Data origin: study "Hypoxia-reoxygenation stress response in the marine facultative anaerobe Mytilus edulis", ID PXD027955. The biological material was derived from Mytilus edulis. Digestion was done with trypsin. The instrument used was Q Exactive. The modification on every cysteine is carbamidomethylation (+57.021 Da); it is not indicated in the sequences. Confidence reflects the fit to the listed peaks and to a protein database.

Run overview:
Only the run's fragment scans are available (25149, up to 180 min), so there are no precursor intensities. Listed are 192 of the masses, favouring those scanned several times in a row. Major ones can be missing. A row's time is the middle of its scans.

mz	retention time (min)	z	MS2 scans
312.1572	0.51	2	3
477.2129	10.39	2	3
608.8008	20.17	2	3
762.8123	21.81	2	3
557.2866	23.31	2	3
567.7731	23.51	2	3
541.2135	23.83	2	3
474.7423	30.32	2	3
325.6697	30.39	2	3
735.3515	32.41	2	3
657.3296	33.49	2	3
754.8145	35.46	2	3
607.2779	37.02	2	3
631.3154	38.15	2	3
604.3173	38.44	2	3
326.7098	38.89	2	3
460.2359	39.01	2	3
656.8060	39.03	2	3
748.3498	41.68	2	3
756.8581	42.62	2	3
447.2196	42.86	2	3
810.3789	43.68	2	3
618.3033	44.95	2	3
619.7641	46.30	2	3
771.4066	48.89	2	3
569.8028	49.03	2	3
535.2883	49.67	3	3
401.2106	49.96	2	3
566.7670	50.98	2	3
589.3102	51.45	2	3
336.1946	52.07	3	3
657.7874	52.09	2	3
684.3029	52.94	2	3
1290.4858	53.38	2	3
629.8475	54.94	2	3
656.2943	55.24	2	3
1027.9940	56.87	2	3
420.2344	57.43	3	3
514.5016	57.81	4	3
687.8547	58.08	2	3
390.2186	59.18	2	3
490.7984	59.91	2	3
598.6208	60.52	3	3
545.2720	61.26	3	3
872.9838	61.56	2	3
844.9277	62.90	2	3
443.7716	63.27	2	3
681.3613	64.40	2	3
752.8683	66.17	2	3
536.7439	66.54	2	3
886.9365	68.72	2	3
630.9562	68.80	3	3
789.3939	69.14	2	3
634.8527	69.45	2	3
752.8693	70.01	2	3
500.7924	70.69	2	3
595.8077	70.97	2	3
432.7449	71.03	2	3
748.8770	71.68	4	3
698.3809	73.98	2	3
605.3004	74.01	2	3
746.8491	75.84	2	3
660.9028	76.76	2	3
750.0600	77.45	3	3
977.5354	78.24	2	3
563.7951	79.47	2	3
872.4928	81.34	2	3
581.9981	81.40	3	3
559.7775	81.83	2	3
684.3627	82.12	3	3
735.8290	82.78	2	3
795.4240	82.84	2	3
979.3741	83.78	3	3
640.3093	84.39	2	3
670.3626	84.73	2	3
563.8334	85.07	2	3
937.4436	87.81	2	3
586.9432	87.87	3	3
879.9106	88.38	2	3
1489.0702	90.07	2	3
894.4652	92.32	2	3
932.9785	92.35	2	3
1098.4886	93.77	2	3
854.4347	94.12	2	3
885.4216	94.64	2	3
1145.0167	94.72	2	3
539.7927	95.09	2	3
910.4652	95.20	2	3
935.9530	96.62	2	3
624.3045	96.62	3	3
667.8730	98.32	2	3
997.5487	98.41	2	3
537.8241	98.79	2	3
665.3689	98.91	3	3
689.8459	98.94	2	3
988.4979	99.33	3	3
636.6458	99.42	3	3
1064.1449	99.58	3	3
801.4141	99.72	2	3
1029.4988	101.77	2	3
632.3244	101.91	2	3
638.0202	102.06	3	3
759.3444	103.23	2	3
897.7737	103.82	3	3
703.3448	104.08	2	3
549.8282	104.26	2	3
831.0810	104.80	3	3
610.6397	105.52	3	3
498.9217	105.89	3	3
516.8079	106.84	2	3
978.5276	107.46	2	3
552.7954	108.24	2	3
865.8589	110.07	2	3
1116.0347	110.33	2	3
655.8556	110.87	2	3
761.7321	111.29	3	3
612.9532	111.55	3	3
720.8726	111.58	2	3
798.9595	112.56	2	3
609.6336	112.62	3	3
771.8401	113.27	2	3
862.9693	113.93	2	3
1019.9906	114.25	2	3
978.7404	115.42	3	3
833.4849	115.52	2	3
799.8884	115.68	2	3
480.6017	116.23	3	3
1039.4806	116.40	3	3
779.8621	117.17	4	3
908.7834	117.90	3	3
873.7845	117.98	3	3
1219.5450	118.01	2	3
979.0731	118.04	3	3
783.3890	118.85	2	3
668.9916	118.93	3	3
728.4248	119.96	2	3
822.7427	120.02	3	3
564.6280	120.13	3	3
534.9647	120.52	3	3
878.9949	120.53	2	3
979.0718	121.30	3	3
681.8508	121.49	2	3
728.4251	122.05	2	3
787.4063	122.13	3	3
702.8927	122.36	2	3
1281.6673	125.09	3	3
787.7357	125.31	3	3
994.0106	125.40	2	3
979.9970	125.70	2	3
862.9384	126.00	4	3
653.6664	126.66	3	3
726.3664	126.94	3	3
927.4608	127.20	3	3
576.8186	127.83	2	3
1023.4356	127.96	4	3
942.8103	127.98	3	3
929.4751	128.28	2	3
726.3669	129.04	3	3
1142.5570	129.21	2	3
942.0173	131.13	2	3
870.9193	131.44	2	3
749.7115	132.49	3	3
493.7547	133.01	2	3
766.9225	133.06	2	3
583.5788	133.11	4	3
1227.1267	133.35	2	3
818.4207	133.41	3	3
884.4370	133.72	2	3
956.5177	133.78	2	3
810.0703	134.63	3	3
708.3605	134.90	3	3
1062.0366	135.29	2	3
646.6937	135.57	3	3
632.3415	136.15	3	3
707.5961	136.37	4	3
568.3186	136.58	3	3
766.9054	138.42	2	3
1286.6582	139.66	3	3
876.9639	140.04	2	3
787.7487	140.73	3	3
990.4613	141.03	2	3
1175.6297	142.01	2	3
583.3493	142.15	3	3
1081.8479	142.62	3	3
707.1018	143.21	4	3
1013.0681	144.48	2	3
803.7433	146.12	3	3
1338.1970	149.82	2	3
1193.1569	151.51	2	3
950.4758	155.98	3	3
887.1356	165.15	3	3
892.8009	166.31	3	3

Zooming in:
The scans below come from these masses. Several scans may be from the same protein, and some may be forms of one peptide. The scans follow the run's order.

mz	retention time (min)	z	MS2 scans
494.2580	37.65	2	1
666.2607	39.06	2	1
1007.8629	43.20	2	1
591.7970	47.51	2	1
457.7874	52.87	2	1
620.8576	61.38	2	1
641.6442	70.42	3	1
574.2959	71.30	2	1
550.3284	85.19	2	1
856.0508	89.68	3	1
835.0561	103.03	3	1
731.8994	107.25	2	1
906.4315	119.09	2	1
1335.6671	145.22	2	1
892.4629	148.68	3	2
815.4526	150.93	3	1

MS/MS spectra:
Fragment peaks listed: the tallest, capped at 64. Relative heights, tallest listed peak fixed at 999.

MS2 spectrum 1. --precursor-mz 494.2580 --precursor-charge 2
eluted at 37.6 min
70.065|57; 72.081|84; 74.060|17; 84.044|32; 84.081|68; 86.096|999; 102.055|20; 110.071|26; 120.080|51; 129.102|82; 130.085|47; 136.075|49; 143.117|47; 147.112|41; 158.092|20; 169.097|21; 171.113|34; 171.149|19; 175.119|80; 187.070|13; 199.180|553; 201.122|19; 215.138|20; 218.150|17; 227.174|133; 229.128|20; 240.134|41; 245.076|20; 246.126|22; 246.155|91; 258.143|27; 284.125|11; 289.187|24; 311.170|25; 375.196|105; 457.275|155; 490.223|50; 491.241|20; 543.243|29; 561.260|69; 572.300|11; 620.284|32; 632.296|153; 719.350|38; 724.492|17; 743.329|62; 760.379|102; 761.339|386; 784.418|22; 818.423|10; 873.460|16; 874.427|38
Identified fragments: y1+ (175.119), y2+ (246.155), y3+ (375.196), y4+ (490.223), y5+ (561.260), y6+ (632.296), y7+ (761.339), y8+ (874.427), b2+ (227.174), y1-NH3+ (158.092), y2-NH3+ (229.128), y7-H2O+ (743.329), a2+ (199.180), int. AD (187.070), int. DE (245.076), imm. E-H2O (84.044), imm. L/I (86.096), imm. E (102.055)
Peptide call: LIEAADEAR, probability 0.99
Protein: Glucosidase 2 subunit beta (MEDL_37522, A0A8S3SXE6)
Likely co-fragmented peptide: LLSTDPAAAK, 2+, precursor 493.78. Ions: y1+ (147.112), y2+ (218.150), y3+ (289.187), y5+ (457.275), y6+ (572.300), y8+ (760.379), y9+ (873.460)

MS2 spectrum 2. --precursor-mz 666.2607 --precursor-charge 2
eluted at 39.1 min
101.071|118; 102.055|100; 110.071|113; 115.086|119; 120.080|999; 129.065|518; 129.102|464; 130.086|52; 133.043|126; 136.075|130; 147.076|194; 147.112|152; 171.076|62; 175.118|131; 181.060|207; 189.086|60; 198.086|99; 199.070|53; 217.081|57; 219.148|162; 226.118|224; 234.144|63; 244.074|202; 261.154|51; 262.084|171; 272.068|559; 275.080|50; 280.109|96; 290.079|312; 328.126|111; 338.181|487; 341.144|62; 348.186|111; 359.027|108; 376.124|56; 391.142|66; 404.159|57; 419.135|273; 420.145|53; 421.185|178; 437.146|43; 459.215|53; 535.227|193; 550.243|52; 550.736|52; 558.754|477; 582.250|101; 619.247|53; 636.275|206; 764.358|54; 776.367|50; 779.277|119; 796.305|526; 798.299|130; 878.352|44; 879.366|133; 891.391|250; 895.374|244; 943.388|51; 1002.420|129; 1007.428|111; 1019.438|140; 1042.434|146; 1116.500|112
Identified fragments: y1+ (147.112), y2+ (261.154), y3+ (421.185), y4+ (535.227), y5+ (636.275), y6+ (796.305), y7+ (895.374), y8+ (1042.434), b2+ (290.079), b3+ (437.146), y1-H2O+ (129.102), y1-NH3+ (130.086), y3-NH3+ (404.159), y5-NH3+ (619.247), y7-NH3+ (878.352), b2-H2O+ (272.068), b3-H2O+ (419.135), b6-H2O+ (779.277), a1+ (102.055), a2+ (262.084), int. NC (275.080), imm. F (120.080), imm. C(cam) (133.043)
Peptide call: ECFVCTNCNK, probability 0.99
Protein: Four and a half LIM domains protein 5,Four and a half LIM domains protein 1,Four and a half LIM domains protein 2,Four and a half LIM domains protein 3,Protein espinas (MEDL_12719, A0A8S3QQN0)

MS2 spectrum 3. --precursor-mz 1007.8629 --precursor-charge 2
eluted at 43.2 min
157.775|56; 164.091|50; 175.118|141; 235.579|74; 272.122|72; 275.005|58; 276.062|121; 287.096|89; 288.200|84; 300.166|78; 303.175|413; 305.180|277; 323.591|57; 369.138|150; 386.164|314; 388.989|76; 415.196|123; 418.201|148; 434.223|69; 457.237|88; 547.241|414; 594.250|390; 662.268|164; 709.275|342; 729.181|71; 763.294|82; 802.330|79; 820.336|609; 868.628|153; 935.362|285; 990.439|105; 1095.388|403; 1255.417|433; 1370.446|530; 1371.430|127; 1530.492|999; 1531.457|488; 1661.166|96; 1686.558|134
Identified fragments: y1+ (175.118), y3+ (303.175), y4+ (418.201), y5+ (547.241), y6+ (662.268), y8+ (820.336), y9+ (935.362), y10+ (1095.388), y11+ (1255.417), y12+ (1370.446), y15+ (1686.558), b4+ (386.164), y8-H2O+ (802.330), b4-NH3+ (369.138), int. DGV (272.122), int. CD (276.062), int. NDG (287.096)
Peptide call: VNDGVCDCCDGTDEDAGR, probability 0.99
Protein: a variant or close relative of Glucosidase 2 subunit beta (MEDL_37522, A0A8S3SXE6)

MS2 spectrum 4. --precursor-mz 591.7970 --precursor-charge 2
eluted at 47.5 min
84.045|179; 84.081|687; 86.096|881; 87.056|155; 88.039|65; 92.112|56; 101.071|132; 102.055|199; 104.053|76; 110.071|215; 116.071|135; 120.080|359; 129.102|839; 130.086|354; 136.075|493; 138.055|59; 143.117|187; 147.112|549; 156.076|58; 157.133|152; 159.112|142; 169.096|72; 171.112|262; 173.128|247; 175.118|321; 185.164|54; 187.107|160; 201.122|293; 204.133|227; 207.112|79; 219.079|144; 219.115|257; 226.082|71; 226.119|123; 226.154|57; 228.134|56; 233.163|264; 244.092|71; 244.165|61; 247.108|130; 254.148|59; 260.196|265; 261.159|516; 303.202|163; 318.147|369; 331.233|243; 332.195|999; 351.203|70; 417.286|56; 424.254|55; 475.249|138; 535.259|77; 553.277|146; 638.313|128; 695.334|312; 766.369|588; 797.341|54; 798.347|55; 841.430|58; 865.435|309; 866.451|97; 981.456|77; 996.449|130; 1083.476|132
Identified fragments: y1+ (147.112), y2+ (204.133), y3+ (303.202), y5+ (475.249), y6+ (638.313), y7+ (695.334), y8+ (766.369), y9+ (865.435), b2+ (171.112), b3+ (318.147), y1-H2O+ (129.102), y1-NH3+ (130.086), y2-NH3+ (187.107), b3-CH4SO+ (254.148), b5-CH4SO+ (424.254), a2+ (143.117), int. VAG (228.134), imm. K-NH3 (84.081), imm. D (88.039), imm. M (104.053), imm. Y (136.075)
Peptide call: VAM(+15.99)VAGYGDVGK, probability 0.99
Protein: Adenosylhomocysteinase (MEDL_3102, A0A8S3PV29)

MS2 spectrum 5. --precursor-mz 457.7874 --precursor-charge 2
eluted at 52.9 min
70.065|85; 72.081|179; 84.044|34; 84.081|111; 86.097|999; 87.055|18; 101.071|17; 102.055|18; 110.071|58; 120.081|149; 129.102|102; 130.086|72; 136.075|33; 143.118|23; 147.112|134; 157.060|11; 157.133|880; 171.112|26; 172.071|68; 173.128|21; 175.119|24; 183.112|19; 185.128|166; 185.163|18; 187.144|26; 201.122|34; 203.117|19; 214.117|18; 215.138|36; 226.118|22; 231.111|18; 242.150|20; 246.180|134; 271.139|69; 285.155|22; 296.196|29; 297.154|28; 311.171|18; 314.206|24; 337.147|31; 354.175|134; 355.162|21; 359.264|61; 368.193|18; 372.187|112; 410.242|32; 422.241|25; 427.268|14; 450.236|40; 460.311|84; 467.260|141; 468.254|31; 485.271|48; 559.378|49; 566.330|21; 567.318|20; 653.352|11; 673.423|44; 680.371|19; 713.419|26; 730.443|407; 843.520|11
Identified fragments: y1+ (147.112), y2+ (246.180), y3+ (359.264), y4+ (460.311), y5+ (559.378), y6+ (673.423), y7+ (730.443), y8+ (843.520), b2+ (185.128), b3+ (242.150), y1-H2O+ (129.102), y1-NH3+ (130.086), y7-NH3+ (713.419), a2+ (157.133), int. LG-CO (143.118), int. LG (171.112), int. GN (172.071), int. VT-CO (173.128), int. VT-H2O (183.112), int. TI-CO (187.144), int. VT (201.122), int. NV (214.117), int. TI (215.138), int. GNV (271.139), int. LGN (285.155), int. VTI-H2O (296.196), int. VTI (314.206), int. GNVT (372.187), imm. V (72.081), imm. K-NH3 (84.081), imm. L/I (86.097), imm. N (87.055)
Peptide call: ALGNVTIVK, probability 0.99
Protein: ATP-dependent (S)-NAD(P)H-hydrate dehydratase (MEDL_22262, A0A8S3RT37)

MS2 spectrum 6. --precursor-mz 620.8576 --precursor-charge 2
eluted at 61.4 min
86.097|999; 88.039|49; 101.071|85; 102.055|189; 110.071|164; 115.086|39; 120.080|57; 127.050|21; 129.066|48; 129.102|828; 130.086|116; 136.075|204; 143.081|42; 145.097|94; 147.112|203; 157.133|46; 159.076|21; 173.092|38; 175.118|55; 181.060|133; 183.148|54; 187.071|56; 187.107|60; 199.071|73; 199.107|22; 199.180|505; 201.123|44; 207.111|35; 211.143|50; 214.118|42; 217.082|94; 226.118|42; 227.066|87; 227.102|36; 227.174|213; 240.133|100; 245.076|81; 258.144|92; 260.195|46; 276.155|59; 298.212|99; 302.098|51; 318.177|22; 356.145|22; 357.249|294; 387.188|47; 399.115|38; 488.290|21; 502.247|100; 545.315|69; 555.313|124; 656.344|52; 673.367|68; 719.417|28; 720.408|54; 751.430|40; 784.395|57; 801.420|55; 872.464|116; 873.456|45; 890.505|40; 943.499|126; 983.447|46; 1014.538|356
Identified fragments: y1+ (147.112), y2+ (260.195), y3+ (357.249), y4+ (488.290), y5+ (545.315), y6+ (673.367), y7+ (801.420), y8+ (872.464), y9+ (943.499), y10+ (1014.538), b2+ (227.174), b3+ (298.212), y1-H2O+ (129.102), y1-NH3+ (130.086), y6-NH3+ (656.344), y7-NH3+ (784.395), a2+ (199.180), int. AA-CO (115.086), int. AA (143.081), int. PL-CO (183.148), int. PL (211.143), int. AAA (214.118), imm. L/I (86.097), imm. Q (101.071)
Peptide call: LIAAAQQGMPLK, probability 0.99
Protein: REPS (MEDL_37880, A0A8S3ST51)

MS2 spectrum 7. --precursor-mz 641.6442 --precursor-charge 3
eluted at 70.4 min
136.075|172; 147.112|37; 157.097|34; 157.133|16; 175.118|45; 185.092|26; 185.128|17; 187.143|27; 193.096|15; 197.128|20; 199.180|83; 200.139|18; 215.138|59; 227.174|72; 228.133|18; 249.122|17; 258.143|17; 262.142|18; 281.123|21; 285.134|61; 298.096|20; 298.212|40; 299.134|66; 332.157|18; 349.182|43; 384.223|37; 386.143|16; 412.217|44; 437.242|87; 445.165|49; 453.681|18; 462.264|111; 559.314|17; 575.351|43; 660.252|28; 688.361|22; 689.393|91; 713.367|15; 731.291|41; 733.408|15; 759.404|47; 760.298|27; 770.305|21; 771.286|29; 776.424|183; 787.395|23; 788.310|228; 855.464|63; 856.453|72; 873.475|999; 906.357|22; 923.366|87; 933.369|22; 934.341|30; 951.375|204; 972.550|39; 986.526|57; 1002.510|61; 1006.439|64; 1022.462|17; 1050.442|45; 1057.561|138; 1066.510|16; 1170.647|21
Identified fragments: y1+ (175.118), y3+ (349.182), y4+ (462.264), y5+ (575.351), y6+ (689.393), y7+ (776.424), y8+ (873.475), y8++ (437.242), y9+ (972.550), b2+ (285.134), b3+ (445.165), b5+ (660.252), b6+ (731.291), b7+ (788.310), b8+ (951.375), b9+ (1050.442), y3-NH3+ (332.157), y7-NH3+ (759.404), y8-H2O+ (855.464), y8-NH3+ (856.453), b7-H2O+ (770.305), b7-NH3+ (771.286), b7-NH3++ (386.143), b8-H2O+ (933.369), b8-NH3+ (934.341), int. PS-CO (157.097), int. PS (185.092), int. VP (197.128), int. NI-CO (200.139), int. NI (228.133), int. PSN-H2O (281.123), int. HC (298.096), int. PSN (299.134), int. PSNI (412.217), imm. Y (136.075)
Peptide call: FHCTNAGYVPSNILSSR, probability 0.99
Protein: Glucosidase 2 subunit beta (MEDL_37522, A0A8S3SXE6)
Likely co-fragmented peptide: ILALNAENNALK, 2+, precursor 642.37. Ions: y1+ (147.112), b2+ (227.174), b3+ (298.212), y5+ (559.314), y6+ (688.361), y9+ (986.526), y10+ (1057.561), y11+ (1170.647)

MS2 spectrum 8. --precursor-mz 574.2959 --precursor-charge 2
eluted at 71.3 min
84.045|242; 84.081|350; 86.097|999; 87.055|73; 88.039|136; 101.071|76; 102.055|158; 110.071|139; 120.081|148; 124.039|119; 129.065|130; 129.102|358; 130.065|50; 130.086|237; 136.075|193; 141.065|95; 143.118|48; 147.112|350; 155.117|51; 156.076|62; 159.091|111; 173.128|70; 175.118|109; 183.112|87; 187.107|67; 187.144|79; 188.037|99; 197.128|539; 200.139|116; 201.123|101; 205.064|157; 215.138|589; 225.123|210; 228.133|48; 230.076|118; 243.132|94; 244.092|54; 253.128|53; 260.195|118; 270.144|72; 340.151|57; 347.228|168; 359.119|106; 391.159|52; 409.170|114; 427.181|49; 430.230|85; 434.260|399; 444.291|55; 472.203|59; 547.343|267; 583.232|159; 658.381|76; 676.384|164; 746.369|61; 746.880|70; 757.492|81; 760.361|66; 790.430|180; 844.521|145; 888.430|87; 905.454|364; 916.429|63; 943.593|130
Identified fragments: y1+ (147.112), y2+ (260.195), y3+ (347.228), y4+ (434.260), y5+ (547.343), y6+ (676.384), y7+ (790.430), y8+ (905.454), b2+ (243.132), b4+ (472.203), y1-H2O+ (129.102), y1-NH3+ (130.086), y8-NH3+ (888.430), b2-H2O+ (225.123), b3-H2O+ (340.151), b5-H2O+ (583.232), a1+ (102.055), a2+ (215.138), int. LS-CO (173.128), int. LS-H2O (183.112), int. LS (201.123), int. DN (230.076), int. NE (244.092), int. DNE (359.119), imm. E-H2O (84.045), imm. K-NH3 (84.081), imm. L/I (86.097), imm. N (87.055), imm. D (88.039)
Peptide call: ELDNELSSIK, probability 0.99
Protein: Glucosidase 2 subunit beta (MEDL_37522, A0A8S3SXE6)

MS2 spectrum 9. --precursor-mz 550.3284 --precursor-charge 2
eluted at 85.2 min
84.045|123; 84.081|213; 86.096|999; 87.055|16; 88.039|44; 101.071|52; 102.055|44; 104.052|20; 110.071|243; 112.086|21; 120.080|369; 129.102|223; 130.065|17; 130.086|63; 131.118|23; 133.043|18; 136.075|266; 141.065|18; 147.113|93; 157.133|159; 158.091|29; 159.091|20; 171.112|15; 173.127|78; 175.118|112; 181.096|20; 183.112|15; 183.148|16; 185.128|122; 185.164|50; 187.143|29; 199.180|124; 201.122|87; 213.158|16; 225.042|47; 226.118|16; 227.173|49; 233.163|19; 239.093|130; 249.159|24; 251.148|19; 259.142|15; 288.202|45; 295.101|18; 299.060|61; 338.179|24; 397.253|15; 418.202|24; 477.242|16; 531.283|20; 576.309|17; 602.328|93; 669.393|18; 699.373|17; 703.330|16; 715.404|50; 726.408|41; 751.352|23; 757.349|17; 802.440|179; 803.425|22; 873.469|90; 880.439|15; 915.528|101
Identified fragments: y1+ (175.118), y3+ (418.202), y4+ (531.283), y5+ (602.328), y6+ (715.404), y7+ (802.440), y8+ (915.528), b2+ (185.128), y1-NH3+ (158.091), a2+ (157.133), imm. E-H2O (84.045), imm. L/I (86.096), imm. N (87.055), imm. E (102.055), imm. R-NH3 (112.086)
Peptide call: AIISLALNER, probability 0.99
Protein: RUN domain-containing protein 1 (MEDL_37790, A0A8S3SYB6)

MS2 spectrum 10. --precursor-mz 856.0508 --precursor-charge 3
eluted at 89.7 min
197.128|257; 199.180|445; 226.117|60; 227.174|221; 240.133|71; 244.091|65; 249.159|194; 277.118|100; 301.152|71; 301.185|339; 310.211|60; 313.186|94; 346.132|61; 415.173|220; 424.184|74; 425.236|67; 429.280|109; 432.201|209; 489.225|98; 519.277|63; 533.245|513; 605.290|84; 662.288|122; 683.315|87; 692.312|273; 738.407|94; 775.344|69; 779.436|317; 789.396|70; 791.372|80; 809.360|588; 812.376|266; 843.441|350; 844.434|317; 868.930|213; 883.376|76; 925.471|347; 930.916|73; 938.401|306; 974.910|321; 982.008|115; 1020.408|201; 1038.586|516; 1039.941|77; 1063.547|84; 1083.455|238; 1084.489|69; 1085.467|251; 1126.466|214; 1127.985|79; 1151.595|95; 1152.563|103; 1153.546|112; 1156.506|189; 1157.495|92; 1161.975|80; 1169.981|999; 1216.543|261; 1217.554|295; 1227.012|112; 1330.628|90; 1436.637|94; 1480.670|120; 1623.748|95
Identified fragments: y3+ (432.201), y4+ (533.245), y5+ (662.288), y6+ (809.360), y7+ (938.401), y8+ (1085.467), y9+ (1156.506), y15++ (974.910), y18++ (1126.466), y19++ (1169.981), b2+ (227.174), b13+ (1480.670), y3-NH3+ (415.173), a2+ (199.180), int. FEF (424.184)
Peptide call: LLSSSEPSRCEYAFEFETPCR at M+1, probability 0.99
Protein: Glucosidase 2 subunit beta (MEDL_37522, A0A8S3SXE6)

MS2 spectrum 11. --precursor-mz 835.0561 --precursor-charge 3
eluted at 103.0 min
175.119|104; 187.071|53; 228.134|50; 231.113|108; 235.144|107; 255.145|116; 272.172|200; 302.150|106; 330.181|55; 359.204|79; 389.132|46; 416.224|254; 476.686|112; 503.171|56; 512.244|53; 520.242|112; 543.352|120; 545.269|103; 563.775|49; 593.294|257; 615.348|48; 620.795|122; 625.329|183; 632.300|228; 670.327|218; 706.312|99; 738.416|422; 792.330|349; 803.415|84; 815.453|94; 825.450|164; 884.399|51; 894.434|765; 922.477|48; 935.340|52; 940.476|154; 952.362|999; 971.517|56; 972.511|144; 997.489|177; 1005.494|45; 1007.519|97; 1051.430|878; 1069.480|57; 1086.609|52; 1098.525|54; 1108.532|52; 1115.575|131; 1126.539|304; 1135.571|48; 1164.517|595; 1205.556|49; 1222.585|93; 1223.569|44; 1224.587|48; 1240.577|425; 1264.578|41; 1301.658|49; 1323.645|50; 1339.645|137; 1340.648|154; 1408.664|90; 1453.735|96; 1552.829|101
Identified fragments: y1+ (175.119), y2+ (272.172), y3+ (359.204), y4+ (416.224), y5+ (545.269), y6+ (632.300), y7+ (792.330), y8+ (952.362), y8++ (476.686), y9+ (1051.430), y10+ (1164.517), b5+ (512.244), b6+ (625.329), b7+ (738.416), b8+ (825.450), b9+ (940.476), b10+ (997.489), b11+ (1126.539), b11++ (563.775), b12+ (1240.577), b12++ (620.795), b13+ (1339.645), b13++ (670.327), y2-NH3+ (255.145), y8-NH3+ (935.340), b11-H2O+ (1108.532), b12-H2O+ (1222.585), b12-NH3+ (1223.569), int. GE (187.071), int. SDGE (389.132), b13+ M+1 (1340.648)
Peptide call: KGPNDIISDGENVLVCCSEGSPR, probability 0.99
Protein: ATP-dependent (S)-NAD(P)H-hydrate dehydratase (MEDL_22262, A0A8S3RT37)

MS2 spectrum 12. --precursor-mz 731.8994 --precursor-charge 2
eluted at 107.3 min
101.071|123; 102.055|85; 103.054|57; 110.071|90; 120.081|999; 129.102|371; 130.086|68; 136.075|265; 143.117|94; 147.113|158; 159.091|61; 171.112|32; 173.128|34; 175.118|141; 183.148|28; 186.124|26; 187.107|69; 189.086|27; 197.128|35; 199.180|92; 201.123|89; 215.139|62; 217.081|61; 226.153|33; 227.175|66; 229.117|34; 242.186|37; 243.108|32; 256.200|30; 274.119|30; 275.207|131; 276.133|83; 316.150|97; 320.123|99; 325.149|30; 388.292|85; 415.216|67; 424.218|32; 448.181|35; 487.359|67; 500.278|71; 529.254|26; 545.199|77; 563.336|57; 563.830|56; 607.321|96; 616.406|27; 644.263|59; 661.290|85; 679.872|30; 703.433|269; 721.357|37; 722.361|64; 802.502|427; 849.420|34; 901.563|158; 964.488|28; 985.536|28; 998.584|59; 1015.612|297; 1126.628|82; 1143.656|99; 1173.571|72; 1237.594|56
Identified fragments: y1+ (147.113), y2+ (275.207), y3+ (388.292), y4+ (487.359), y5+ (616.406), y6+ (703.433), y7+ (802.502), y8+ (901.563), y9+ (1015.612), b3+ (320.123), b4+ (448.181), b6+ (661.290), y1-H2O+ (129.102), y1-NH3+ (130.086), y9-NH3+ (998.584), y10-H2O++ (563.336), y10-NH3++ (563.830), b5-NH3+ (545.199), b6-NH3+ (644.263), int. VS (187.107), int. SE-CO (189.086), int. EV-CO (201.123), int. SE (217.081), int. EV (229.117), int. LK (242.186), int. QN (243.108), int. FQ (276.133), int. VSE (316.150), int. VVSE (415.216), imm. Q (101.071), imm. E (102.055), imm. F (120.081)
Peptide call: DGFQNVVSEVLKK, probability 0.99
Protein: CD9 (MEDL_8463, A0A8S3QAL5)

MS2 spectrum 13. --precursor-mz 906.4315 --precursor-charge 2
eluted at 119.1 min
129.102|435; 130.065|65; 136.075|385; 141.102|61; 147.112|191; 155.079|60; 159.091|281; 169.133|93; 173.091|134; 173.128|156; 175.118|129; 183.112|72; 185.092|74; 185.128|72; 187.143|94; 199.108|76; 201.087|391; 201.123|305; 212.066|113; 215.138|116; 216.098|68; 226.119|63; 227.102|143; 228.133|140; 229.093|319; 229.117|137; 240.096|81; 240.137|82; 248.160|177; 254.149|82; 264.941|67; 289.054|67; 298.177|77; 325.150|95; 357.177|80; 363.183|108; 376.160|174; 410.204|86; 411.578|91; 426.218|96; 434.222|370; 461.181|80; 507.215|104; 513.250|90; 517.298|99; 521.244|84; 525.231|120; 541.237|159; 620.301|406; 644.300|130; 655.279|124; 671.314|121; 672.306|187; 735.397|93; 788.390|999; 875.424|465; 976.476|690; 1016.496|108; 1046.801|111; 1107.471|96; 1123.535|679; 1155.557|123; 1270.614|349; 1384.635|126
Identified fragments: y1+ (147.112), y2+ (248.160), y3+ (363.183), y4+ (434.222), y5+ (620.301), y7+ (788.390), y8+ (875.424), y9+ (976.476), y10+ (1123.535), y11+ (1270.614), y12+ (1384.635), b2+ (201.087), y1-H2O+ (129.102), b4-H2O+ (410.204), b5-NH3+ (525.231), b6-H2O+ (671.314), a2+ (173.091), int. SP (185.092), int. AI (185.128), int. IN (228.133), int. NN (229.093), int. TSPA (357.177), int. NNF (376.160), int. PAWAD (541.237), imm. W (159.091)
Peptide call: EAINNFFTSPAWADTK, probability 0.99
Protein: DnaJ homolog subfamily C member 22 (MEDL_12270, A0A8S3QR98)

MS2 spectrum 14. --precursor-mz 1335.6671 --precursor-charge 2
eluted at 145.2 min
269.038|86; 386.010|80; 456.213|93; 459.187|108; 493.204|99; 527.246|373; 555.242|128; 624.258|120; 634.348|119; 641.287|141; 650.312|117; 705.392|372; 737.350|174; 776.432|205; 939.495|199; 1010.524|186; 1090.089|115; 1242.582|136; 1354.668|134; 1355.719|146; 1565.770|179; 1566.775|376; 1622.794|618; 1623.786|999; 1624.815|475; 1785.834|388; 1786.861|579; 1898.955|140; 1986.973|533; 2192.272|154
Identified fragments: y5+ (634.348), y6+ (705.392), y7+ (776.432), y8+ (939.495), y9+ (1010.524), y12+ (1354.668), y14+ (1565.770), y15+ (1622.794), y16+ (1785.834), y17+ (1898.955), b5+ (459.187), b6-NH3+ (555.242), y15+ M+1 (1623.786)
Peptide call: GTDNALLSLYGPNLCAAYAACLLTK, probability 0.90
Protein: ATP-dependent (S)-NAD(P)H-hydrate dehydratase (MEDL_22262, A0A8S3RT37)

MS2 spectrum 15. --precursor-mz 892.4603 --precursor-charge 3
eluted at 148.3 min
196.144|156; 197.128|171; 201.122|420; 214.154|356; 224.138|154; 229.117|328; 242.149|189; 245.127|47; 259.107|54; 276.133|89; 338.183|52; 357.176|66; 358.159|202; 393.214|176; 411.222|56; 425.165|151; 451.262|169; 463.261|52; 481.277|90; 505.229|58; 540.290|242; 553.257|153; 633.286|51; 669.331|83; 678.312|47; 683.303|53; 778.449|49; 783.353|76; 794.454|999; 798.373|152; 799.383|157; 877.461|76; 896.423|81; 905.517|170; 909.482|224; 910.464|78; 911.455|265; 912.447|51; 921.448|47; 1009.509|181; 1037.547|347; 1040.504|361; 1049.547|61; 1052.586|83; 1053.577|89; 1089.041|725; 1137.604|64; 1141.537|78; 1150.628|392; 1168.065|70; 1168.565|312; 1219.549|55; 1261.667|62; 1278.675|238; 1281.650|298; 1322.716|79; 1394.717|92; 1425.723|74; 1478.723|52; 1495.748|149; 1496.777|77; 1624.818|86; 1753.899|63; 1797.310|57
Identified fragments: y4+ (540.290), y5+ (669.331), y6+ (798.373), y7+ (911.455), y8+ (1040.504), y9+ (1168.565), y13+ (1624.818), y18++ (1089.041), y20++ (1168.065), b2+ (242.149), b12+ (1281.650), b13+ (1394.717), b2-H2O+ (224.138), b4-NH3+ (411.222), b5-H2O+ (481.277), a2+ (214.154), int. PPDD (425.165), int. PPDDK (553.257), y6+ M+1 (799.383)
Peptide call: QIVSAPPDDKETLLQELEEFAFR, probability 0.99
Protein: RUN domain-containing protein 1 (MEDL_37790, A0A8S3SYB6)

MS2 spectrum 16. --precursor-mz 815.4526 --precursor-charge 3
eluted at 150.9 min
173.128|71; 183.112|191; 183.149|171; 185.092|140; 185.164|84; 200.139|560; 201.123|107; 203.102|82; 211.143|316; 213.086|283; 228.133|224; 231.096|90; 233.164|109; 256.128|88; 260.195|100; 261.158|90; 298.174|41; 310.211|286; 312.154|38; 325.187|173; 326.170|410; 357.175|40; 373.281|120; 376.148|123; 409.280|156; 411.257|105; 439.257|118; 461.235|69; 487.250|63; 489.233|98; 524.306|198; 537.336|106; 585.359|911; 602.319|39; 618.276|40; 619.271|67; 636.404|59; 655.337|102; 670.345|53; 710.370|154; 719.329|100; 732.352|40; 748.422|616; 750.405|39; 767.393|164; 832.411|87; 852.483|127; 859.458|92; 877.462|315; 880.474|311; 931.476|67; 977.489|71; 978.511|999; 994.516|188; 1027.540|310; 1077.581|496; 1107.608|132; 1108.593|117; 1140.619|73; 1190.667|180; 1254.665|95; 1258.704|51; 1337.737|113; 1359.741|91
Identified fragments: y2+ (260.195), y3+ (373.281), y5+ (585.359), y6+ (748.422), y7+ (877.462), y8+ (978.511), y9+ (1077.581), y10+ (1190.667), y11+ (1337.737), b2+ (228.133), b3+ (325.187), b5+ (537.336), b6+ (636.404), b10+ (994.516), b11+ (1107.608), b12+ (1254.665), y7-H2O+ (859.458), b10-NH3+ (977.489), a2+ (200.139), int. VT-CO (173.128), int. VT-H2O (183.112), int. LP-CO (183.149), int. PD-CO (185.092), int. VT (201.123), int. TE-CO (203.102), int. LP (211.143), int. PD (213.086), int. TE (231.096), int. LF-CO (233.164), int. LF (261.158), int. PLV (310.211), int. PDL (326.170), int. ADGL (357.175), int. YPD (376.148), int. PLVV (409.280), int. PDLI (439.257), int. YPDL (489.233), int. PLVVD (524.306)
Peptide call: NLPLVVDADGLFLVTEYPDLIK, probability 0.99
Protein: ATP-dependent (S)-NAD(P)H-hydrate dehydratase (MEDL_22262, A0A8S3RT37)

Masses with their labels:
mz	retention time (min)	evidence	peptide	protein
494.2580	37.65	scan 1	LIEAADEAR	Glucosidase 2 subunit beta (A0A8S3SXE6)
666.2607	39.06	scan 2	ECFVCTNCNK	Four and a half LIM domains protein 5,Four and a half LIM domains protein 1,Four and a half LIM domains protein 2,Four and a half LIM domains protein 3,Protein espinas (A0A8S3QQN0)
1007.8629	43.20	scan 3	VNDGVCDCCDGTDEDAGR	a variant or close relative of Glucosidase 2 subunit beta (A0A8S3SXE6)
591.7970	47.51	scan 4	VAM(+15.99)VAGYGDVGK	Adenosylhomocysteinase (A0A8S3PV29)
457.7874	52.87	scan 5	ALGNVTIVK	ATP-dependent (S)-NAD(P)H-hydrate dehydratase (A0A8S3RT37)
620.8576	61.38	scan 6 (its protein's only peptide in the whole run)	LIAAAQQGMPLK	REPS (A0A8S3ST51) (rests on one peptide)
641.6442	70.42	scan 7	FHCTNAGYVPSNILSSR	Glucosidase 2 subunit beta (A0A8S3SXE6)
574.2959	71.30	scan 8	ELDNELSSIK	Glucosidase 2 subunit beta (A0A8S3SXE6)
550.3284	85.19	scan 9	AIISLALNER	RUN domain-containing protein 1 (A0A8S3SYB6)
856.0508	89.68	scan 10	LLSSSEPSRCEYAFEFETPCR at M+1	Glucosidase 2 subunit beta (A0A8S3SXE6)
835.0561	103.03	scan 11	KGPNDIISDGENVLVCCSEGSPR	ATP-dependent (S)-NAD(P)H-hydrate dehydratase (A0A8S3RT37)
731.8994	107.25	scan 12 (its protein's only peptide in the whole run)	DGFQNVVSEVLKK	CD9 (A0A8S3QAL5) (rests on one peptide)
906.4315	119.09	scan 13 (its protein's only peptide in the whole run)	EAINNFFTSPAWADTK	DnaJ homolog subfamily C member 22 (A0A8S3QR98) (rests on one peptide)
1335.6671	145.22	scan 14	GTDNALLSLYGPNLCAAYAACLLTK	ATP-dependent (S)-NAD(P)H-hydrate dehydratase (A0A8S3RT37)
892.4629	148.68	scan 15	QIVSAPPDDKETLLQELEEFAFR	RUN domain-containing protein 1 (A0A8S3SYB6)
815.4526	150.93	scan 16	NLPLVVDADGLFLVTEYPDLIK	ATP-dependent (S)-NAD(P)H-hydrate dehydratase (A0A8S3RT37)

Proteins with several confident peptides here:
- Scans 1, 3, 7, 8 and 10: 5 peptides of Glucosidase 2 subunit beta (MEDL_37522, A0A8S3SXE6) or of its close relatives.
- Scans 5, 11, 14 and 16: 4 peptides of ATP-dependent (S)-NAD(P)H-hydrate dehydratase (MEDL_22262, A0A8S3RT37). These scans cover residues 162-183, 224-255 and 282-306 of its 338 residues.
- Scans 9 and 15: 2 peptides of RUN domain-containing protein 1 (MEDL_37790, A0A8S3SYB6). These scans cover residues 97-119 and 511-520 of its 584 residues.